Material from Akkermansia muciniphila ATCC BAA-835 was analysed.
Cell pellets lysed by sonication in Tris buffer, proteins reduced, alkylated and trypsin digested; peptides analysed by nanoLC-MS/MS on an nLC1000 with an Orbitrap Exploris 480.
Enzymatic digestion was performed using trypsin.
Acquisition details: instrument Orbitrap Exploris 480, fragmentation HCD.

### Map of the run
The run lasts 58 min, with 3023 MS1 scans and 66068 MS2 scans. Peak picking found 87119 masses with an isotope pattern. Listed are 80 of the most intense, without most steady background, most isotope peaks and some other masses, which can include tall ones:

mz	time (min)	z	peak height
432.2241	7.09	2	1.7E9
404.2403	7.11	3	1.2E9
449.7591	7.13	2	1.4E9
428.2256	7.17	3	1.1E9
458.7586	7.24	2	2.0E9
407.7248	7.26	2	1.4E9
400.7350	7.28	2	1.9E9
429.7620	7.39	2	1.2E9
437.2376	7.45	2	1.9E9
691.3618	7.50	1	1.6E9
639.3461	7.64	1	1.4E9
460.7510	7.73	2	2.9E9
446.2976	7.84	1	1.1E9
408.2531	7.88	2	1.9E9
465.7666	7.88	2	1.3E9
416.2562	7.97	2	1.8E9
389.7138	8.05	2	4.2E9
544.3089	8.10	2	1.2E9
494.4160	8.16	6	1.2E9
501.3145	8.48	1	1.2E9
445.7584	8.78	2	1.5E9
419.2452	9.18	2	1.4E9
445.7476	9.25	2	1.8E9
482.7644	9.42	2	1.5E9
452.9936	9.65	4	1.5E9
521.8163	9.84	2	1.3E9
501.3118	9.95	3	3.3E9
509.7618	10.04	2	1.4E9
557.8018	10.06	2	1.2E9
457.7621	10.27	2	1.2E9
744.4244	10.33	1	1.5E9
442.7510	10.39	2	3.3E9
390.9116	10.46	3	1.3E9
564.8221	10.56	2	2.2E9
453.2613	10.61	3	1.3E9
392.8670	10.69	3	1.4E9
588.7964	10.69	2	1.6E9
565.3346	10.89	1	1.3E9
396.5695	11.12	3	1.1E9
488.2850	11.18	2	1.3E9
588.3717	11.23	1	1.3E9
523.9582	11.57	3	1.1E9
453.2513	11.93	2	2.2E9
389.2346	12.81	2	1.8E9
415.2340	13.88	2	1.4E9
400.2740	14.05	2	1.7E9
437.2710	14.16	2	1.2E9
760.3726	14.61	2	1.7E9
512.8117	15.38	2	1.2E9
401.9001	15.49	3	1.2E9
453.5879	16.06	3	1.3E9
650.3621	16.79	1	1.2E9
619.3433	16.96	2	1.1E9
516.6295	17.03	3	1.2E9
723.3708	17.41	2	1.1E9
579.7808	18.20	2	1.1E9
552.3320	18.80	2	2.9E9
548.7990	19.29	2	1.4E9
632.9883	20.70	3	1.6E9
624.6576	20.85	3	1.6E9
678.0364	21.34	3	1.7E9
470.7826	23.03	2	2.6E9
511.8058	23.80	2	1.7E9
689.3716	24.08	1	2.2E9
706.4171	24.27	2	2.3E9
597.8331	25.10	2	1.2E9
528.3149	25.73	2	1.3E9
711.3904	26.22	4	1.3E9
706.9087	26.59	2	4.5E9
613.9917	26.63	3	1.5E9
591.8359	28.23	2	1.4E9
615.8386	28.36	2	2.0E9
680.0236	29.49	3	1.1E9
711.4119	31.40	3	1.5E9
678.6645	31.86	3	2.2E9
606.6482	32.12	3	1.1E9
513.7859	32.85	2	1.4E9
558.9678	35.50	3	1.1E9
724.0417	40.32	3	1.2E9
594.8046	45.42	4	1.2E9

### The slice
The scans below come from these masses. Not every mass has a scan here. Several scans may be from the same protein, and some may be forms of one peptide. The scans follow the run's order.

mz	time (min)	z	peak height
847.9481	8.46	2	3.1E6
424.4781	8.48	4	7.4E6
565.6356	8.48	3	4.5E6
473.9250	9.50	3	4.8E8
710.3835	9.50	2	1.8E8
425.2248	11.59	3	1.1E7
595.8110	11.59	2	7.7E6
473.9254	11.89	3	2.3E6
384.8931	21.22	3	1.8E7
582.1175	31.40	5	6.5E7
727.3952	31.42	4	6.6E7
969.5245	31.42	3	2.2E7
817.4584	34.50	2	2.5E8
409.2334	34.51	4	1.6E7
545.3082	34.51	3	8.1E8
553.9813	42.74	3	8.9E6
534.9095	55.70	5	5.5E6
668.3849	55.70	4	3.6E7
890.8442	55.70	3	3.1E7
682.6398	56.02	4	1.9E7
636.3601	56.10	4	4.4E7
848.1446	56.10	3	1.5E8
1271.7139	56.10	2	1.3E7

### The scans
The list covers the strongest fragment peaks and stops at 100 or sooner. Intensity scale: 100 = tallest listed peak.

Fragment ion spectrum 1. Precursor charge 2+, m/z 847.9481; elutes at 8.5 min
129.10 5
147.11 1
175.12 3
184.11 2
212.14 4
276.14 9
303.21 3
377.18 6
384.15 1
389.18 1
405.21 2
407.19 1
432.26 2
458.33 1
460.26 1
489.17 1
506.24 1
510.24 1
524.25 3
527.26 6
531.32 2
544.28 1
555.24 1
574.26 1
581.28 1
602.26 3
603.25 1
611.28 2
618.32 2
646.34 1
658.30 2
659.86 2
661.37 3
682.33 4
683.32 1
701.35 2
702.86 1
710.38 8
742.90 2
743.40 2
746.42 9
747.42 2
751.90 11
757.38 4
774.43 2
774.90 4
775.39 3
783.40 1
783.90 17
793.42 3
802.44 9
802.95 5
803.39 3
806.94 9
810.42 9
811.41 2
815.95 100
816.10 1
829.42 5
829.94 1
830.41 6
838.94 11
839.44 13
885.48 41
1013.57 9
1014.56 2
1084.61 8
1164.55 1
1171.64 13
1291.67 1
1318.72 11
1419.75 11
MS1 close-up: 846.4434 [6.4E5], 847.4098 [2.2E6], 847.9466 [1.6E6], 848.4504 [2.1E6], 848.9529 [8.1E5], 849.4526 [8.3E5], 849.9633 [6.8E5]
Shortlist:
1. M(ox)KTFSAKPQEVERK (near certain, 99%)
What each peak is: y1 at 147.11; y2 at 303.21; y3 at 432.26; y4 at 531.32; y7 at 885.48; y8 at 1013.57; y9 at 1084.61; y10 at 1171.64; y11 at 1318.72; y11++ at 659.86; y12 at 1419.75; y12++ at 710.38; y13++ at 774.43; b2 at 276.14; b3 at 377.18; b4 at 524.25; b5 at 611.28; b6 at 682.33; b7 at 810.42; b10 at 1164.55; b13++ at 774.90; y1-H2O at 129.10; b2-CH4SO at 212.14; b4-CH4SO at 460.26; b4-H2O at 506.24; b7-CH4SO at 746.42; p-CH4SO++ at 815.95; p-H2O++ at 838.94; p-NH3++ at 839.44; int. TFSA at 407.19

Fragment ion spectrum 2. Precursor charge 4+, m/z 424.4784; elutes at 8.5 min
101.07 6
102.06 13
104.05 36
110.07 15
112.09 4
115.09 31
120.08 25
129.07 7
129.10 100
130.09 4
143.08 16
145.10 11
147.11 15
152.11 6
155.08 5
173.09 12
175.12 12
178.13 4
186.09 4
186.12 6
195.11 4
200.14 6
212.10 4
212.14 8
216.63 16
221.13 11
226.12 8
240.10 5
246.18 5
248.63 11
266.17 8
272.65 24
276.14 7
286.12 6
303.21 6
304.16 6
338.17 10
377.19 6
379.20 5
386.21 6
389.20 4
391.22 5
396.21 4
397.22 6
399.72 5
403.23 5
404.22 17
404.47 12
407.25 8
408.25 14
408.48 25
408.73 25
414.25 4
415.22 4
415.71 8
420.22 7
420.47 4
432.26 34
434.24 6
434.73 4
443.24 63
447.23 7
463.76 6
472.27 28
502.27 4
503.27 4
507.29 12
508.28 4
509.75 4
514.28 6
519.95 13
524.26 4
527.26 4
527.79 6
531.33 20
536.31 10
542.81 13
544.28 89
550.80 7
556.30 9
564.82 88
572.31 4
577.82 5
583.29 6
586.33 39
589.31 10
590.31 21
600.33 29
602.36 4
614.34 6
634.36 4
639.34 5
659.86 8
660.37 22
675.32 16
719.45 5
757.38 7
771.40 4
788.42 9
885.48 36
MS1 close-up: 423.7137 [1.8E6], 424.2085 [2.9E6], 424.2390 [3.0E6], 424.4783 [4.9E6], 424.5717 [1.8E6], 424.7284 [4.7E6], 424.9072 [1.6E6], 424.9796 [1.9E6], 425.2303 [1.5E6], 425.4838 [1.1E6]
The same neutral mass as scan 1, in a different charge state and at about the same time. The peaks in common include that scan's b3, b4, y1, y2, y3, y4, y7 and y11++.
Shortlist:
1. M(ox)KTFSAKPQEVERK (near certain, 99%)
What each peak is: y1 at 147.11; y2 at 303.21; y2++ at 152.11; y3 at 432.26; y3++ at 216.63; y4 at 531.33; y4++ at 266.17; y5 at 660.37; y6 at 788.42; y7 at 885.48; y7++ at 443.24; y8++ at 507.29; y9++ at 542.81; y10++ at 586.33; y10+++ at 391.22; y11++ at 659.86; b2 at 276.14; b3 at 377.19; b4 at 524.26; y1-H2O at 129.10; y1-NH3 at 130.09; y3-H2O at 414.25; y6-NH3 at 771.40; y6-NH3++ at 386.21; y7-H2O++ at 434.24; y7-NH3++ at 434.73; y10-NH3++ at 577.82; b2-CH4SO at 212.14; b9-NH3++ at 509.75; p-CH4SO++++ at 408.48; p-NH3++++ at 420.22; Imm-Q at 101.07; Imm-E at 102.06; Imm-M at 104.05; Imm-R-NH3 at 112.09; Imm-F at 120.08; p-CH4SO++++ isotope at 408.73; p-NH3++++ isotope at 420.47

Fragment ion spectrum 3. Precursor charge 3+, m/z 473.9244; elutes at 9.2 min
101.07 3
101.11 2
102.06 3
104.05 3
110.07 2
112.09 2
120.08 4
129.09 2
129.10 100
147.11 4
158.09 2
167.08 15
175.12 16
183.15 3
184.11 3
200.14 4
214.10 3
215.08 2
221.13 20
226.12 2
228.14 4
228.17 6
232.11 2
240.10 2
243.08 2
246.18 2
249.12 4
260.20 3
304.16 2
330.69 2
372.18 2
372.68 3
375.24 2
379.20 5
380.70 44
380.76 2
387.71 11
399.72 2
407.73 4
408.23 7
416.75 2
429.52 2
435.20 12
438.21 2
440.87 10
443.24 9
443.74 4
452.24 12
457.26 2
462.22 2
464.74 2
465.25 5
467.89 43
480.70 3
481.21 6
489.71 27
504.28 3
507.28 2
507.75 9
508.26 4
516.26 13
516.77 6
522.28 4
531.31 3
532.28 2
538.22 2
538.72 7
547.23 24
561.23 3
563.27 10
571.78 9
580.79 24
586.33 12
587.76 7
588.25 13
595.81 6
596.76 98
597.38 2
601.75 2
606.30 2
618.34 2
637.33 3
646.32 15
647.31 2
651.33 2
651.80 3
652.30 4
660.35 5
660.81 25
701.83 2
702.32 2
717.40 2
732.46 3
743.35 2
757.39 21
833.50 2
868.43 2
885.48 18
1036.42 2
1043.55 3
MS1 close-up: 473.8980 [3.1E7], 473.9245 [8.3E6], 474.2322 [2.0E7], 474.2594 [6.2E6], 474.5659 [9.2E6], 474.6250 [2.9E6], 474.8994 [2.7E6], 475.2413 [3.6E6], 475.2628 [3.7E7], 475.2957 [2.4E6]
Shortlist:
1. KTFSAKPQEVER (very likely, 90%)
What each peak is: y1 at 175.12; y2 at 304.16; y4 at 532.28; y6 at 757.39; y6++ at 379.20; y7 at 885.48; y7++ at 443.24; y9 at 1043.55; y9++ at 522.28; y10++ at 595.81; y1-NH3 at 158.09; y11-H2O++ at 637.33; a1 at 101.11; Imm-Q at 101.07; Imm-E at 102.06; Imm-R-NH3 at 112.09; Imm-F at 120.08

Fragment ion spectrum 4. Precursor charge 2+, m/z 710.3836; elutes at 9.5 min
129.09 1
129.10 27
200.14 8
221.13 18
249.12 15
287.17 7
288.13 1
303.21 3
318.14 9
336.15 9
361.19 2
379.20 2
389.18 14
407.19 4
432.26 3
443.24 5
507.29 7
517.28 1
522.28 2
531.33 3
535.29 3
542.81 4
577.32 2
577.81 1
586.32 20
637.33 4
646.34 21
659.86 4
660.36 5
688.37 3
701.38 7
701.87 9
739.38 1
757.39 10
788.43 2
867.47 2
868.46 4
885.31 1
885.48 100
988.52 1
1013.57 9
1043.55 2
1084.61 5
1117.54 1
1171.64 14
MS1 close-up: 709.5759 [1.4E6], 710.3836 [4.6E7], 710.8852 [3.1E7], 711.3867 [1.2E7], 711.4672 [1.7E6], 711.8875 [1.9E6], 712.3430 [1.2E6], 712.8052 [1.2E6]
Compared with scan 1, the neutral mass is about 275.13 Da lighter. Shared peaks include scan 1's y2, y3, y4, y7, y8, y9, y10 and y11++. Shifted by that mass, divided by the ion's charge: that scan's b4 to 249.12 (b2 here), b5 to 336.15 (b3 here), b6 to 407.19 (b4 here), b7 to 535.29 (b5 here), b13++ to 637.33 (b11++ here).
Shortlist:
1. TFSAKPQEVERK (near certain, 99%)
What each peak is: y2 at 303.21; y3 at 432.26; y4 at 531.33; y5 at 660.36; y6 at 788.43; y7 at 885.48; y7++ at 443.24; y8 at 1013.57; y8++ at 507.29; y9 at 1084.61; y9++ at 542.81; y10 at 1171.64; y10++ at 586.32; y11++ at 659.86; b2 at 249.12; b3 at 336.15; b4 at 407.19; b5 at 535.29; b9 at 988.52; b10 at 1117.54; b11++ at 637.33; y1-H2O at 129.10; y7-H2O at 867.47; y7-NH3 at 868.46; y10-H2O++ at 577.32; y10-NH3++ at 577.81; b3-H2O at 318.14; b4-H2O at 389.18; b5-H2O at 517.28; a2 at 221.13; a4 at 379.20; p-H2O++ at 701.38; p-NH3++ at 701.87; int. AK at 200.14; int. SAK at 287.17; int. PQEVER at 739.38

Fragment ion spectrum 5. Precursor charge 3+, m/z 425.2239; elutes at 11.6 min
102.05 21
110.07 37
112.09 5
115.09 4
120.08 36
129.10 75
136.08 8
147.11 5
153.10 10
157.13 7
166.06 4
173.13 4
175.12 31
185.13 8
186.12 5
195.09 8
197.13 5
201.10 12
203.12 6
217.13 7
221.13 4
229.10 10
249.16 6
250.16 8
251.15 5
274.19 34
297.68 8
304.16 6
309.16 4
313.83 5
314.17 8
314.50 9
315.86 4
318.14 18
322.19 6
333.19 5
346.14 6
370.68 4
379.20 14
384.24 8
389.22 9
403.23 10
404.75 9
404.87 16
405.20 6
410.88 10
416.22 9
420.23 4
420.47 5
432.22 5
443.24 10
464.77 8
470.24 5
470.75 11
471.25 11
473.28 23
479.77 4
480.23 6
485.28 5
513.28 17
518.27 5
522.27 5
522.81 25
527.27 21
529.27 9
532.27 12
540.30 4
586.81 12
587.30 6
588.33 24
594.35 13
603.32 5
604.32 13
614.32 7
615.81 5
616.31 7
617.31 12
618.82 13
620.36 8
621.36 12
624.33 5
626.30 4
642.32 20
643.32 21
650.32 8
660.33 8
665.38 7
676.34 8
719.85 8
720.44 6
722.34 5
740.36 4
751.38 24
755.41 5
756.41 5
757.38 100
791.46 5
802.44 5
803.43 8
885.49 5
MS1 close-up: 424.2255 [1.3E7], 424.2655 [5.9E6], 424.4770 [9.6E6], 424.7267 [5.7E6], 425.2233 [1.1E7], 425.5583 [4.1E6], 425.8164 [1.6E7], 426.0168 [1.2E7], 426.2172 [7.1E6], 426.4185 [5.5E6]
Against scan 3, this peptide measures about 146.10 Da lighter. The peaks in common include scan 3's y1, y2, y4, y6, y6++, y7 and y7++.
Shortlist:
1. TFS(-h2o)AKPQEVER (very likely, 85%)
What each peak is: y1 at 175.12; y2 at 304.16; y3 at 403.23; y4 at 532.27; y5 at 660.33; y6 at 757.38; y6++ at 379.20; y7 at 885.49; y7++ at 443.24; y9++ at 513.28; y10++ at 586.81; b3 at 318.14; b6 at 614.32; y5-H2O at 642.32; y6-NH3 at 740.36; y6-NH3++ at 370.68; y8-NH3++ at 470.24; a2 at 221.13; Imm-E at 102.05; Imm-R-NH3 at 112.09; Imm-F at 120.08

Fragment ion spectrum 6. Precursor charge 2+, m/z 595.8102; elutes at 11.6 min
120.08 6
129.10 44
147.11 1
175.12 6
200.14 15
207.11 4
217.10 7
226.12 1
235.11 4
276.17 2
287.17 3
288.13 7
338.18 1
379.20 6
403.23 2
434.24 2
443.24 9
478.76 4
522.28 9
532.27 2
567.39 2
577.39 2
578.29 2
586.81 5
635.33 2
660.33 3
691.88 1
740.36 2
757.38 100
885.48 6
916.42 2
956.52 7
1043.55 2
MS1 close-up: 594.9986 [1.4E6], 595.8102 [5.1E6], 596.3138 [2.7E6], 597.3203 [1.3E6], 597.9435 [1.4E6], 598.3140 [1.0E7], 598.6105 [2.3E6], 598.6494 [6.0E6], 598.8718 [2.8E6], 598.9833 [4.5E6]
Compared with scan 3, this peptide measures about 229.15 Da lighter. The peaks in common include scan 3's y1, y4, y6, y6++, y7, y7++, y9 and y9++.
Shortlist:
1. FSAKPQEVER (near certain, 99%)
What each peak is: y1 at 175.12; y3 at 403.23; y4 at 532.27; y5 at 660.33; y6 at 757.38; y6++ at 379.20; y7 at 885.48; y7++ at 443.24; y8 at 956.52; y8++ at 478.76; y9 at 1043.55; y9++ at 522.28; b2 at 235.11; b4 at 434.24; y6-NH3 at 740.36; b2-H2O at 217.10; b3-H2O at 288.13; a2 at 207.11; p-H2O++ at 586.81; int. AK at 200.14; int. PQ at 226.12; int. SAK at 287.17; Imm-F at 120.08

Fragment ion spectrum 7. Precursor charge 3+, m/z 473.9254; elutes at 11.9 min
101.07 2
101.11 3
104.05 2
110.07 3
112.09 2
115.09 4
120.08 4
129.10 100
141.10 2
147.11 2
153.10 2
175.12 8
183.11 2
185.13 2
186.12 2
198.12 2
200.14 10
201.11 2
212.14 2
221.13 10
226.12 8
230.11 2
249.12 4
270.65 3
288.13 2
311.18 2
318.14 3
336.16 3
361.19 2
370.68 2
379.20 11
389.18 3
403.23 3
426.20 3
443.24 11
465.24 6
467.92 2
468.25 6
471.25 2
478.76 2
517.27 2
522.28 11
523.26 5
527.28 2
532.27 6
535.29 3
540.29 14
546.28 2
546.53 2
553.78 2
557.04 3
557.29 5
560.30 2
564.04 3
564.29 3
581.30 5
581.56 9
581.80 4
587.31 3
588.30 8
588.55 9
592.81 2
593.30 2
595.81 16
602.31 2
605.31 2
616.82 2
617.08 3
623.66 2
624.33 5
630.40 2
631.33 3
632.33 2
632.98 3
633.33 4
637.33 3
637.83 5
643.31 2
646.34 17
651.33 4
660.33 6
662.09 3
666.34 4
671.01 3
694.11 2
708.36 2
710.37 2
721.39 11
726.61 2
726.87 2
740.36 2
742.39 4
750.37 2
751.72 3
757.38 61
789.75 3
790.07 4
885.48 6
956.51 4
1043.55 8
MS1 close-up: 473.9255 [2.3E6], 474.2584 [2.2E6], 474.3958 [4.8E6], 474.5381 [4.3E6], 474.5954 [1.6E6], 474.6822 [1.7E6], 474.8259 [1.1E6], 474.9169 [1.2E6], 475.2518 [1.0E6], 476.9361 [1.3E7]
The same precursor as scan 3, but 3 min later. Recurring here: scan 3's y4, y6, y6++, y7, y7++, y9, y9++ and y10++.
Shortlist:
1. KTFSAKPQEVER (near certain, 99%)
What each peak is: y1 at 175.12; y3 at 403.23; y4 at 532.27; y5 at 660.33; y6 at 757.38; y6++ at 379.20; y7 at 885.48; y7++ at 443.24; y8 at 956.51; y8++ at 478.76; y9 at 1043.55; y9++ at 522.28; y10++ at 595.81; y11++ at 646.34; b5 at 535.29; y5-NH3 at 643.31; y6-NH3++ at 370.68; y11-H2O++ at 637.33; y11-NH3++ at 637.83; b2-H2O at 212.14; b5-H2O at 517.27; a1 at 101.11; p-H2O+++ at 467.92; p-NH3+++ at 468.25; int. TFS-H2O at 318.14; int. TFS at 336.16; Imm-Q at 101.07; Imm-R-NH3 at 112.09; Imm-F at 120.08

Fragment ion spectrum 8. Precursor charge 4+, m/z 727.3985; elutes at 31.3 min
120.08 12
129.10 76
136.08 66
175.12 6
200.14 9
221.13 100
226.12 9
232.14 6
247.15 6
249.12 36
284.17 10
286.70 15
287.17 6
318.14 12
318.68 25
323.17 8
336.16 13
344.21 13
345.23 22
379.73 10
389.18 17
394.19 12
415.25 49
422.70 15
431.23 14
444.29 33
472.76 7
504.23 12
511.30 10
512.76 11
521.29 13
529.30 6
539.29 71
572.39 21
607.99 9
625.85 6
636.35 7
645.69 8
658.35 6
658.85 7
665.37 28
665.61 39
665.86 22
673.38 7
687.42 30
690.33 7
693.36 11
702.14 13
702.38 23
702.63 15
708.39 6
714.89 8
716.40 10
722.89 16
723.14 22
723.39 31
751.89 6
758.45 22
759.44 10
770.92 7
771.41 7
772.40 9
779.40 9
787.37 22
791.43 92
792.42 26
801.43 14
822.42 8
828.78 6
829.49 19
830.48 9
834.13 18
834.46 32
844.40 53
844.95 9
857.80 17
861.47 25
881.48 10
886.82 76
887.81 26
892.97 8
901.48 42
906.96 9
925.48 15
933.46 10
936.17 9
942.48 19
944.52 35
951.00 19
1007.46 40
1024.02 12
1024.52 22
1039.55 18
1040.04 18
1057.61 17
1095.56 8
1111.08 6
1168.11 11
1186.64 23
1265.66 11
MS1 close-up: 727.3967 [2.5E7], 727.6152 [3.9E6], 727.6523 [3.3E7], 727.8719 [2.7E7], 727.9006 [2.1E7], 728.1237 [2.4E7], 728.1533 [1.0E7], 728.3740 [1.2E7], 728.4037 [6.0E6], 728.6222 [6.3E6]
Compared with scan 4, the neutral mass is about 1486.81 Da heavier. Recurring here: that scan's b2 and b3. Shifted by that mass, divided by the ion's charge: that scan's y7++ to 1186.64 (y20++ here).
Shortlist:
1. TFSAKPQEVERKWYVIDAADKVLGR (near certain, 99%)
What each peak is: y1 at 175.12; y2 at 232.14; y3 at 345.23; y4 at 444.29; y5 at 572.39; y5++ at 286.70; y6 at 687.42; y6++ at 344.21; y7 at 758.45; y7++ at 379.73; y8 at 829.49; y8++ at 415.25; y9 at 944.52; y9++ at 472.76; y10 at 1057.61; y10++ at 529.30; y17+++ at 673.38; y18+++ at 716.40; y20++ at 1186.64; y20+++ at 791.43; y21+++ at 834.13; y22+++ at 857.80; y23+++ at 886.82; y23++++ at 665.37; b2 at 249.12; b3 at 336.16; b15++ at 925.48; b17++ at 1039.55; b17+++ at 693.36; b3-H2O at 318.14; b4-H2O at 389.18; a2 at 221.13; p-H2O++++ at 722.89; p-NH3++++ at 723.14; int. AK at 200.14; int. PQ at 226.12; int. SAK at 287.17; Imm-F at 120.08; Imm-Y at 136.08; y23++++ isotope at 665.61; y23++++ 2nd isotope at 665.86; p-NH3++++ isotope at 723.39; y21+++ isotope at 834.46

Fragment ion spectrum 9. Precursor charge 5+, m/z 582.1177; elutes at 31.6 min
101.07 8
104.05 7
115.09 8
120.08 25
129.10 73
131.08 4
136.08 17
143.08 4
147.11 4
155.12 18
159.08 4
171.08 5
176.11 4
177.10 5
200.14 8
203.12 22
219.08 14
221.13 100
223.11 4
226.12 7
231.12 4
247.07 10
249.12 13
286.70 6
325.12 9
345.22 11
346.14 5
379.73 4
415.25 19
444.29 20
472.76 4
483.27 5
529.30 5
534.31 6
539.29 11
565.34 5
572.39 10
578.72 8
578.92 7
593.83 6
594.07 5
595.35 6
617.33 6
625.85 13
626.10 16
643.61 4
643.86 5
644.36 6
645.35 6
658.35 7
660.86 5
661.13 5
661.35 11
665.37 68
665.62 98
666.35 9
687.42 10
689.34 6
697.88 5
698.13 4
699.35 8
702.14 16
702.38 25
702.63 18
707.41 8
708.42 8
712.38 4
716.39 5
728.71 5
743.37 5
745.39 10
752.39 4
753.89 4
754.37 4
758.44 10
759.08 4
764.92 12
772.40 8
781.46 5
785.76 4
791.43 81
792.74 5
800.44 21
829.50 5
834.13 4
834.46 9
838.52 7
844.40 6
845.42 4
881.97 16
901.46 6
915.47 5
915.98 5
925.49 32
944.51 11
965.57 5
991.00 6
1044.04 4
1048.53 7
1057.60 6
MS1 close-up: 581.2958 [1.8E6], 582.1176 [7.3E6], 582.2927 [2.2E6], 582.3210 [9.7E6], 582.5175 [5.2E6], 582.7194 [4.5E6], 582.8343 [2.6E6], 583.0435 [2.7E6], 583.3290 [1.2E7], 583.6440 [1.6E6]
Same neutral mass as scan 8, in a different charge state and at about the same time. Recurring here: that scan's y8++, y9, y9++, y10, y10++, y18+++, y20+++ and y21+++.
Shortlist:
1. TFSAKPQEVERKWYVIDAADKVLGR (near certain, 99%)
What each peak is: y3 at 345.22; y4 at 444.29; y5 at 572.39; y5++ at 286.70; y6 at 687.42; y7++ at 379.73; y8 at 829.50; y8++ at 415.25; y9 at 944.51; y9++ at 472.76; y10 at 1057.60; y10++ at 529.30; y18+++ at 716.39; y19+++ at 759.08; y20+++ at 791.43; y21+++ at 834.13; b2 at 249.12; b15++ at 925.49; b15+++ at 617.33; b2-H2O at 231.12; b7-NH3 at 743.37; a2 at 221.13; p-NH3^5 at 578.72; Imm-Q at 101.07; Imm-F at 120.08; Imm-Y at 136.08; p-NH3^5 isotope at 578.92; y21+++ isotope at 834.46

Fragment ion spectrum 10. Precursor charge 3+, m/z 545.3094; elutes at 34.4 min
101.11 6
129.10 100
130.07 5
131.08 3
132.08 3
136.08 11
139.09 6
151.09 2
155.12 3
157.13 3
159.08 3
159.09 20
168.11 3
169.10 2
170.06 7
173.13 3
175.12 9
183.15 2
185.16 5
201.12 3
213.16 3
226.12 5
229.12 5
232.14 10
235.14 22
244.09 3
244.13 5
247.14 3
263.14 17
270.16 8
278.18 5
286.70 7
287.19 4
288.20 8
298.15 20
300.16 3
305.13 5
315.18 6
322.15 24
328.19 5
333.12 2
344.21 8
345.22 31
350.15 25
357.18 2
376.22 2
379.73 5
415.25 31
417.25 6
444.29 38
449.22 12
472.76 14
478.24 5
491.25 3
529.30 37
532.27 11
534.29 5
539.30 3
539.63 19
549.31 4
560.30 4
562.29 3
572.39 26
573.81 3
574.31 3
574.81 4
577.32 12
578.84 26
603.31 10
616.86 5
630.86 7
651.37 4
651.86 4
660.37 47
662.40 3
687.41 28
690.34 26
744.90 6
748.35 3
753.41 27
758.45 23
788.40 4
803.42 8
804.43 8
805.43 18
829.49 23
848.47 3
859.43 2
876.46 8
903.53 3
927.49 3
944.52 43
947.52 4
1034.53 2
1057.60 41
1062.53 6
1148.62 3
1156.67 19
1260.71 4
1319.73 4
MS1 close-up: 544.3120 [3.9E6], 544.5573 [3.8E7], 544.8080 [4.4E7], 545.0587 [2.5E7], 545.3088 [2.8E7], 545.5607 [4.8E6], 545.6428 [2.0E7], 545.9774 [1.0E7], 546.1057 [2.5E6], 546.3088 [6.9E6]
Compared with scan 9, the neutral mass is about 1272.65 Da lighter. Shared peaks include that scan's y6, y7++, y8, y8++, y9, y9++, y10 and y10++.
Shortlist:
1. KWYVIDAADKVLGR (near certain, 99%)
What each peak is: y1 at 175.12; y2 at 232.14; y3 at 345.22; y4 at 444.29; y5 at 572.39; y5++ at 286.70; y6 at 687.41; y6++ at 344.21; y7 at 758.45; y7++ at 379.73; y8 at 829.49; y8++ at 415.25; y9 at 944.52; y9++ at 472.76; y10 at 1057.60; y10++ at 529.30; y11 at 1156.67; y11++ at 578.84; y12 at 1319.73; y12++ at 660.37; y13++ at 753.41; b2 at 315.18; b3 at 478.24; b4 at 577.32; b6 at 805.43; b7 at 876.46; b9 at 1062.53; y5-NH3++ at 278.18; y9-NH3 at 927.49; y12-H2O++ at 651.37; y13-NH3++ at 744.90; b2-NH3 at 298.15; b6-NH3 at 788.40; b7-NH3 at 859.43; a1 at 101.11; a2 at 287.19; a7 at 848.47; a9 at 1034.53; p-H2O+++ at 539.30; p-NH3+++ at 539.63; int. VI-CO at 185.16; int. ID-CO at 201.12; int. VI at 213.16; int. ID at 229.12; int. YV-CO at 235.14; int. DK at 244.13; int. YV at 263.14; int. IDA at 300.16; int. WY-CO at 322.15; int. VID at 328.19; int. WY at 350.15; int. YVI at 376.22; int. WYV at 449.22; int. YVID at 491.25; Imm-Y at 136.08; Imm-W at 159.09; y12-H2O++ isotope at 651.86
Likely also present: KAEYKVAILDGAILSADEIR, charge 4, m/z 544.56; its peaks: y2 at 288.20; y3 at 417.25; y4 at 532.27; y5 at 603.31; y6 at 690.34; y7 at 803.42; b8 at 903.53

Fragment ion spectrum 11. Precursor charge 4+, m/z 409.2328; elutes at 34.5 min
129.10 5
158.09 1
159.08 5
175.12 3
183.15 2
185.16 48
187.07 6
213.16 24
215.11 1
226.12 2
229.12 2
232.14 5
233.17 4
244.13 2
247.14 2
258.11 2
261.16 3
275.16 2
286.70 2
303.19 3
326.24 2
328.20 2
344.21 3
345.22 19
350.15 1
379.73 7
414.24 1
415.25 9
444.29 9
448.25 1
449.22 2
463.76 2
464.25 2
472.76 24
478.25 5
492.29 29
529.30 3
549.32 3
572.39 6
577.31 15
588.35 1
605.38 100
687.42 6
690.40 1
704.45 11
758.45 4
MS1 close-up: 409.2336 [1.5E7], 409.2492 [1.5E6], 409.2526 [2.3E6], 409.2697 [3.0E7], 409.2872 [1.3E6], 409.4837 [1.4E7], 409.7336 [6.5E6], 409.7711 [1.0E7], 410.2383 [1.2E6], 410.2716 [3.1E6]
Same neutral mass as scan 10, at another charge and at about the same time. The peaks in common include scan 10's y5++, y6, y6++, y7, y7++, y8++, y9++ and y10++.
Shortlist:
1. KWYVIDAADKVLGR (near certain, 99%)
What each peak is: y1 at 175.12; y2 at 232.14; y3 at 345.22; y4 at 444.29; y5 at 572.39; y5++ at 286.70; y6 at 687.42; y6++ at 344.21; y7 at 758.45; y7++ at 379.73; y8++ at 415.25; y9++ at 472.76; y10++ at 529.30; b2++ at 158.09; b3 at 478.25; b4 at 577.31; b5 at 690.40; y2-NH3 at 215.11; y3-NH3 at 328.20; y9-H2O++ at 463.76; y9-NH3++ at 464.25; a4 at 549.32; int. DAA at 258.11; int. WYV at 449.22
Likely also present: LVLFLGR, charge 2, m/z 409.27; its peaks: b2 at 213.16; b3 at 326.24; y4 at 492.29; y5 at 605.38; y6 at 704.45

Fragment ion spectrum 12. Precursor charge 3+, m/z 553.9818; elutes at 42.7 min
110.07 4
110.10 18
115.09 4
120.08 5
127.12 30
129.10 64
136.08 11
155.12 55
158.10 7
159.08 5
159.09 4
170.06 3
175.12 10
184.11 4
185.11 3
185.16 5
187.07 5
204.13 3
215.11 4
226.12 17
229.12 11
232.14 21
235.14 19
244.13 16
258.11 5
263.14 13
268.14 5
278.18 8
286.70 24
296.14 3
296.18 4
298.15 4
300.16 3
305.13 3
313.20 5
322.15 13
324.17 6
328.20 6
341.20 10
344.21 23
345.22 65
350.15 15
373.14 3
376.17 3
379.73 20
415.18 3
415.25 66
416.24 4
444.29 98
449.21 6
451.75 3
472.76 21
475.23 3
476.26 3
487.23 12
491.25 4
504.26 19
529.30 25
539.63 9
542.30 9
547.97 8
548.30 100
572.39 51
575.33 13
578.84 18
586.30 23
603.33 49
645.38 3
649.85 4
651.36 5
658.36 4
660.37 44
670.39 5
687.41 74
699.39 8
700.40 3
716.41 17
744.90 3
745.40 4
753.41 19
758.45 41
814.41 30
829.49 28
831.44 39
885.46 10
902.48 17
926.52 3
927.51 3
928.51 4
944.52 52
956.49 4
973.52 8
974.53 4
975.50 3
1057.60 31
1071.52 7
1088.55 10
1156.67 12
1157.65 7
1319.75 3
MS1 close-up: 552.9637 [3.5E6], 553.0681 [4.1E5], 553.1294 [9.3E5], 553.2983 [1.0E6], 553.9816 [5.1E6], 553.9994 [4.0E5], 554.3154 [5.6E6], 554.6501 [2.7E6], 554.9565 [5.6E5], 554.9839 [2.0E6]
Against scan 10, this peptide measures about 26.02 Da heavier. The peaks in common include scan 10's y9, y9++, y10, y10++, y11, y11++, y12++ and y13++. Moved by the same mass: that scan's b2 to 341.20, b3 to 504.26, b4 to 603.33, b6 to 831.44, b7 to 902.48.
Shortlist:
1. (+26)-KWYVIDAADKVLGR (very likely, 90%)
What each peak is: y1 at 175.12; y2 at 232.14; y3 at 345.22; y4 at 444.29; y5 at 572.39; y5++ at 286.70; y6 at 687.41; y6++ at 344.21; y7 at 758.45; y7++ at 379.73; y8 at 829.49; y8++ at 415.25; y9 at 944.52; y9++ at 472.76; y10 at 1057.60; y10++ at 529.30; y11 at 1156.67; y11++ at 578.84; y12++ at 660.37; y13++ at 753.41; b1 at 155.12; b2 at 341.20; b3 at 504.26; b4 at 603.33; b5 at 716.41; b6 at 831.44; b7 at 902.48; b7++ at 451.75; b8 at 973.52; b9 at 1088.55; b11++ at 658.36; y2-NH3 at 215.11; y3-NH3 at 328.20; y5-NH3++ at 278.18; y6-NH3 at 670.39; y12-H2O++ at 651.36; y13-NH3++ at 744.90; b2-NH3 at 324.17; b3-NH3 at 487.23; b4-NH3 at 586.30; b5-NH3 at 699.39; b6-NH3 at 814.41; b7-NH3 at 885.46; b8-NH3 at 956.49; b9-NH3 at 1071.52; b11-NH3++ at 649.85; a1 at 127.12; a2 at 313.20; a3 at 476.26; a4 at 575.33; p-H2O+++ at 547.97; p-NH3+++ at 548.30; int. DA-CO at 159.08; int. DA at 187.07; int. ID at 229.12; int. YV-CO at 235.14; int. DK at 244.13; int. DAA at 258.11; int. YV at 263.14; int. IDA at 300.16; int. WY-CO at 322.15; int. WY at 350.15; int. DAAD at 373.14; int. YVID at 491.25; Imm-Y at 136.08; Imm-W at 159.09; y13-NH3++ isotope at 745.40

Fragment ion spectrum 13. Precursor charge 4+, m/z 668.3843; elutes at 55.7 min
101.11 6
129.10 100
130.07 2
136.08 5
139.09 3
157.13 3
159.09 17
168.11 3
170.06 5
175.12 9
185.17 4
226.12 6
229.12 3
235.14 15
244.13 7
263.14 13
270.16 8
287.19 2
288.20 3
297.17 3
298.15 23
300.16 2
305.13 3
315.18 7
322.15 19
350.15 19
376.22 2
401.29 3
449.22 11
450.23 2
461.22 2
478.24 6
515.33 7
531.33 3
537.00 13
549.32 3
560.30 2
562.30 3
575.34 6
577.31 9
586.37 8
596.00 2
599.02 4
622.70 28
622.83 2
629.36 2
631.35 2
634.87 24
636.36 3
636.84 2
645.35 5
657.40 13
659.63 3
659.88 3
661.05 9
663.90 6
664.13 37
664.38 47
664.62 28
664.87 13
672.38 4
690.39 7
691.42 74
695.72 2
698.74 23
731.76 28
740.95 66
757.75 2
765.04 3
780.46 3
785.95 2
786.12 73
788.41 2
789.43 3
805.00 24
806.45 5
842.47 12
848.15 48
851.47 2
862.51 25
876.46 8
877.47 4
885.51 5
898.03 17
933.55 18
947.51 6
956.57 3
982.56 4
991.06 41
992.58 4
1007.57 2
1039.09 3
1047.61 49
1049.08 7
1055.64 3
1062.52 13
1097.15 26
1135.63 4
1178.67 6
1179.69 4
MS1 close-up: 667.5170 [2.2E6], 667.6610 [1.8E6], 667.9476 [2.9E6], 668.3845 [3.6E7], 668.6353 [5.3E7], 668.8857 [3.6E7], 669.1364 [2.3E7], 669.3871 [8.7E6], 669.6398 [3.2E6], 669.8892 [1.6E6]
Compared with scan 10, this peptide measures about 1036.60 Da heavier. Recurring here: that scan's b2, b3, b4, b7, b9 and y1. Moved by the same mass, divided by the ion's charge: scan 10's y5++ to 805.00 (y15++ here), y6++ to 862.51 (y16++ here), y7++ to 898.03 (y17++ here), y8++ to 933.55 (y18++ here), y9++ to 991.06 (y19++ here).
Shortlist:
1. KWYVIDAADKVLGRVAVEAANILR (near certain, 99%)
What each peak is: y1 at 175.12; y2 at 288.20; y3 at 401.29; y4 at 515.33; y5 at 586.37; y6 at 657.40; y8 at 885.51; y12++ at 634.87; y13++ at 691.42; y14++ at 740.95; y15++ at 805.00; y15+++ at 537.00; y16++ at 862.51; y16+++ at 575.34; y17++ at 898.03; y17+++ at 599.02; y18++ at 933.55; y18+++ at 622.70; y19++ at 991.06; y19+++ at 661.05; y20++ at 1047.61; y20+++ at 698.74; y21++ at 1097.15; y21+++ at 731.76; y22++ at 1178.67; y22+++ at 786.12; y23+++ at 848.15; y23++++ at 636.36; b2 at 315.18; b3 at 478.24; b4 at 577.31; b5 at 690.39; b7 at 876.46; b8 at 947.51; b9 at 1062.52; b11++ at 645.35; b16+++ at 596.00; b18++ at 1007.57; b19+++ at 695.72; b21++ at 1135.63; y19-NH3++ at 982.56; y20-NH3++ at 1039.09; b2-H2O at 297.17; b2-NH3 at 298.15; b3-NH3 at 461.22; b5-H2O at 672.38; b11-NH3++ at 636.84; a1 at 101.11; a2 at 287.19; a4 at 549.32; p-NH3++++ at 664.13; int. ID at 229.12; int. YV-CO at 235.14; int. DK at 244.13; int. YV at 263.14; int. IDA at 300.16; int. WY-CO at 322.15; int. WY at 350.15; int. YVI at 376.22; int. WYV at 449.22; Imm-Y at 136.08; Imm-W at 159.09; p-NH3++++ isotope at 664.38; p-NH3++++ 2nd isotope at 664.62; p-NH3++++ 3rd isotope at 664.87

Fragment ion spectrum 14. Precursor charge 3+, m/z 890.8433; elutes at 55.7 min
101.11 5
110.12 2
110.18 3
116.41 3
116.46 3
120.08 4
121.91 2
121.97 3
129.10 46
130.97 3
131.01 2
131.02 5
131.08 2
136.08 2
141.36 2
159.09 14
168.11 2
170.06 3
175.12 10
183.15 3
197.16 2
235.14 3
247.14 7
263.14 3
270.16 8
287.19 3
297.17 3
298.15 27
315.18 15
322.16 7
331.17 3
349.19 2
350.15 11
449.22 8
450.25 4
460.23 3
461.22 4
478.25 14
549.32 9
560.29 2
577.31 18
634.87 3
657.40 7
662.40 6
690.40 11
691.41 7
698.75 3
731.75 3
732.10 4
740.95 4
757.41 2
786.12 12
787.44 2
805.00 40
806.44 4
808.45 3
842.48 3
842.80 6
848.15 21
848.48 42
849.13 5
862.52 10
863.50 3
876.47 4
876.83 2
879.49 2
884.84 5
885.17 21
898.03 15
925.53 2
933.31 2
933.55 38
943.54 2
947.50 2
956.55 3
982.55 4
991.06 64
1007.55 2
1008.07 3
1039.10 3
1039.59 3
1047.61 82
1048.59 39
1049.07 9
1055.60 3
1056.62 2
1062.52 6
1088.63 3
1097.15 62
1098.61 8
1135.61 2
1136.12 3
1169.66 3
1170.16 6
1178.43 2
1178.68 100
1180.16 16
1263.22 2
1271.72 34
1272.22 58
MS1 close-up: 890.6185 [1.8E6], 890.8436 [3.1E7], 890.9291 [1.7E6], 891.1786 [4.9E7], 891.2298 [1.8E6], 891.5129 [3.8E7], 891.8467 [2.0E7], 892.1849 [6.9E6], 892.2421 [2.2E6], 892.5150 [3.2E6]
The same neutral mass as scan 13, in a different charge state and at about the same time. The peaks in common include that scan's y15++, y16++, y17++, y18++, y19++, y20++, y21++ and y22++.
Shortlist:
1. KWYVIDAADKVLGRVAVEAANILR (near certain, 99%)
What each peak is: y1 at 175.12; y6 at 657.40; y9 at 956.55; y12++ at 634.87; y13++ at 691.41; y14++ at 740.95; y15++ at 805.00; y16++ at 862.52; y17++ at 898.03; y18++ at 933.55; y19++ at 991.06; y20++ at 1047.61; y21++ at 1097.15; y22++ at 1178.68; y23++ at 1271.72; b2 at 315.18; b3 at 478.25; b4 at 577.31; b5 at 690.40; b7 at 876.47; b8 at 947.50; b9 at 1062.52; b14++ at 808.45; b18++ at 1007.55; b21++ at 1135.61; y19-NH3++ at 982.55; y20-NH3++ at 1039.10; y21-NH3++ at 1088.63; y22-H2O++ at 1169.66; y22-NH3++ at 1170.16; b2-H2O at 297.17; b2-NH3 at 298.15; b3-H2O at 460.23; b3-NH3 at 461.22; b4-NH3 at 560.29; a1 at 101.11; a2 at 287.19; a3 at 450.25; a4 at 549.32; a5 at 662.40; p-H2O+++ at 884.84; p-NH3+++ at 885.17; int. YV-CO at 235.14; int. YV at 263.14; int. WY-CO at 322.16; int. WY at 350.15; int. WYV at 449.22; Imm-Y at 136.08; Imm-W at 159.09; b21++ isotope at 1136.12; y23++ isotope at 1272.22

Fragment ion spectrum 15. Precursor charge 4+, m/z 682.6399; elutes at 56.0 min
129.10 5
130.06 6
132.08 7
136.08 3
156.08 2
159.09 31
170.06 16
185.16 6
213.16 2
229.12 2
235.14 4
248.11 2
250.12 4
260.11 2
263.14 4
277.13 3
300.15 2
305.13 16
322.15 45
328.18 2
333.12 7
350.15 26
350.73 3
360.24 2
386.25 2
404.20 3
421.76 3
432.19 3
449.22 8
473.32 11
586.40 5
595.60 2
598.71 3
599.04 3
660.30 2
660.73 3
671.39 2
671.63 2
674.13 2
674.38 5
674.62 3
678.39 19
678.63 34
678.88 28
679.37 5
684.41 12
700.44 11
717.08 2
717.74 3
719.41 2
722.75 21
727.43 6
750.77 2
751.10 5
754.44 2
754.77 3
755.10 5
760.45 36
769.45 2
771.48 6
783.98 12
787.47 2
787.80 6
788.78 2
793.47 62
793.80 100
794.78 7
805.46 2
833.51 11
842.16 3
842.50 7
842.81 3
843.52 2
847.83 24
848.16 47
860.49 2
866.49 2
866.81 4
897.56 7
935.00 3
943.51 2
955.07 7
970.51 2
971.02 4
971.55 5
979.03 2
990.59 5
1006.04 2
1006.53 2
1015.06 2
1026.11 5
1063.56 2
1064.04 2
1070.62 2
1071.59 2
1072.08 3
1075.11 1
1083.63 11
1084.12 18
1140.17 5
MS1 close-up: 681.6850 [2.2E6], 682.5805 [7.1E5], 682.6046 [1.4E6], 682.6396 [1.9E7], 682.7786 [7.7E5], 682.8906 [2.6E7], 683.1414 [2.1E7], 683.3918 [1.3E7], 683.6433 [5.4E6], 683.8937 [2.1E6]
Shortlist:
1. WYVIDAADKVLGRVAVEAANILRGK (near certain, 99%)
What each peak is: y3 at 360.24; y4 at 473.32; y5 at 586.40; y6 at 700.44; y6++ at 350.73; y7 at 771.48; y7++ at 386.25; y8++ at 421.76; y10 at 1070.62; y14++ at 727.43; y15++ at 783.98; y16++ at 833.51; y17++ at 897.56; y17+++ at 598.71; y18++ at 955.07; y19++ at 990.59; y19+++ at 660.73; y20++ at 1026.11; y20+++ at 684.41; y21+++ at 722.75; y22++ at 1140.17; y22+++ at 760.45; y23+++ at 793.47; y24+++ at 847.83; b2 at 350.15; b3 at 449.22; b17++ at 943.51; b18++ at 979.03; y1-H2O at 129.10; y21-NH3++ at 1075.11; b17-NH3++ at 935.00; b18-NH3++ at 970.51; b19-NH3++ at 1006.04; a2 at 322.15; p-NH3++++ at 678.39; int. VI-CO at 185.16; int. VI at 213.16; int. ID at 229.12; int. YV-CO at 235.14; int. YV at 263.14; int. IDA at 300.15; int. VID at 328.18; Imm-Y at 136.08; Imm-W at 159.09; y17+++ isotope at 599.04; y23+++ isotope at 793.80; y24+++ isotope at 848.16; b18-NH3++ isotope at 971.02

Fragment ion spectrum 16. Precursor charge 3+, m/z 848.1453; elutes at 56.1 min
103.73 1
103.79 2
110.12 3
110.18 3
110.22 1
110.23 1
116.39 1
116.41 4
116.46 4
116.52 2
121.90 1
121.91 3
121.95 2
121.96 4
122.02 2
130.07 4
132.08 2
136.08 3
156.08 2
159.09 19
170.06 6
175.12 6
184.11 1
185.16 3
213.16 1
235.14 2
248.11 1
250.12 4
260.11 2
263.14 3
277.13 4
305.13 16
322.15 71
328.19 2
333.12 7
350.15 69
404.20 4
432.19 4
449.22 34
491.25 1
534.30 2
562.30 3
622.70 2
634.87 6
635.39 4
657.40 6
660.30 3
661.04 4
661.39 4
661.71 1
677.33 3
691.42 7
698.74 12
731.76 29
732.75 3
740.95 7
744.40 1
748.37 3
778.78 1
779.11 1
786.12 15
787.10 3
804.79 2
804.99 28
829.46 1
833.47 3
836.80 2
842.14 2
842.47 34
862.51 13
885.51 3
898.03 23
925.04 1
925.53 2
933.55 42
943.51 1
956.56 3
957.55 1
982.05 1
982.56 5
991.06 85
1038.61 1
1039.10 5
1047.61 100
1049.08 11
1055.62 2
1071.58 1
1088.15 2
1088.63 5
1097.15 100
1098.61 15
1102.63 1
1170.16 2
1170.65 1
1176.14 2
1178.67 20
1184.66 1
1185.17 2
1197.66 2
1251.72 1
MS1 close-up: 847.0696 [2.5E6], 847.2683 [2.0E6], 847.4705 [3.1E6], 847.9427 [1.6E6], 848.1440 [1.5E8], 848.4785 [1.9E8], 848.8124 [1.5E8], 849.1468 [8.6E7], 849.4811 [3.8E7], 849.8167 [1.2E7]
Against scan 14, this peptide measures about 128.09 Da lighter. The peaks in common include scan 14's y15++, y16++, y17++, y18++, y19++, y20++, y21++ and y22++. Shifted by that mass, divided by the ion's charge: scan 14's b3 to 350.15 (b2 here), b4 to 449.22 (b3 here), b5 to 562.30 (b4 here), b7 to 748.37 (b6 here), b14++ to 744.40 (b13++ here).
Shortlist:
1. WYVIDAADKVLGRVAVEAANILR (near certain, 99%)
What each peak is: y1 at 175.12; y6 at 657.40; y8 at 885.51; y9 at 956.56; y10 at 1055.62; y12++ at 634.87; y13++ at 691.42; y14++ at 740.95; y15++ at 804.99; y16++ at 862.51; y17++ at 898.03; y18++ at 933.55; y19++ at 991.06; y20++ at 1047.61; y20+++ at 698.74; y21++ at 1097.15; y21+++ at 731.76; y22++ at 1178.67; y22+++ at 786.12; b2 at 350.15; b3 at 449.22; b4 at 562.30; b5 at 677.33; b6 at 748.37; b13++ at 744.40; b15++ at 829.46; b17++ at 943.51; b20++ at 1071.58; b22++ at 1184.66; y10-NH3 at 1038.61; y12-NH3 at 1251.72; y18-NH3++ at 925.04; y19-H2O++ at 982.05; y19-NH3++ at 982.56; y20-NH3++ at 1039.10; y21-NH3++ at 1088.63; y22-NH3++ at 1170.16; b22-NH3++ at 1176.14; a2 at 322.15; a4 at 534.30; p-H2O+++ at 842.14; p-NH3+++ at 842.47; int. VI-CO at 185.16; int. VI at 213.16; int. YV-CO at 235.14; int. YV at 263.14; int. VID at 328.19; int. YVID at 491.25; Imm-Y at 136.08; Imm-W at 159.09; b22++ isotope at 1185.17

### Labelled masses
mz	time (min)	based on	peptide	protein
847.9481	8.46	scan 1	M(ox)KTFSAKPQEVERK	rplM
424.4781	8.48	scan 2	M(ox)KTFSAKPQEVERK	rplM
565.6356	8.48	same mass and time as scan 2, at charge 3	M(ox)KTFSAKPQEVERK	rplM
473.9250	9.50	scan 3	KTFSAKPQEVER	rplM
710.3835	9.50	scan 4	TFSAKPQEVERK	rplM
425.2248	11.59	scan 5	TFS(-h2o)AKPQEVER	rplM
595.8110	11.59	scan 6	FSAKPQEVER	rplM
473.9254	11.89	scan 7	KTFSAKPQEVER	rplM
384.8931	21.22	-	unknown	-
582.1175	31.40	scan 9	TFSAKPQEVERKWYVIDAADKVLGR	rplM
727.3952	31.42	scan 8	TFSAKPQEVERKWYVIDAADKVLGR	rplM
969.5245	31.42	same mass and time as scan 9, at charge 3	TFSAKPQEVERKWYVIDAADKVLGR	rplM
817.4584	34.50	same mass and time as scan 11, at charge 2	KWYVIDAADKVLGR	rplM
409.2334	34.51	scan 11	KWYVIDAADKVLGR	rplM
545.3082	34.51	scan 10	KWYVIDAADKVLGR	rplM
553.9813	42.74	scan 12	(+26)-KWYVIDAADKVLGR	rplM
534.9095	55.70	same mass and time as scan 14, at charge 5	KWYVIDAADKVLGRVAVEAANILR	rplM
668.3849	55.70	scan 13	KWYVIDAADKVLGRVAVEAANILR	rplM
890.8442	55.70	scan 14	KWYVIDAADKVLGRVAVEAANILR	rplM
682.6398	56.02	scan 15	WYVIDAADKVLGRVAVEAANILRGK	rplM
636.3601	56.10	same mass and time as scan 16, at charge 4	WYVIDAADKVLGRVAVEAANILR	rplM
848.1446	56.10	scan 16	WYVIDAADKVLGRVAVEAANILR	rplM
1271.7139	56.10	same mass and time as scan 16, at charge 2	WYVIDAADKVLGRVAVEAANILR	rplM

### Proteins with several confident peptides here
- Scans 1, 2, 3, 4, 5, 6, 7, 8, 9, 10, 11, 12, 13, 14, 15 and 16: 10 peptides of Large ribosomal subunit protein uL13 (rplM, B2URH4). These scans cover residues 1-39 of its 142 residues.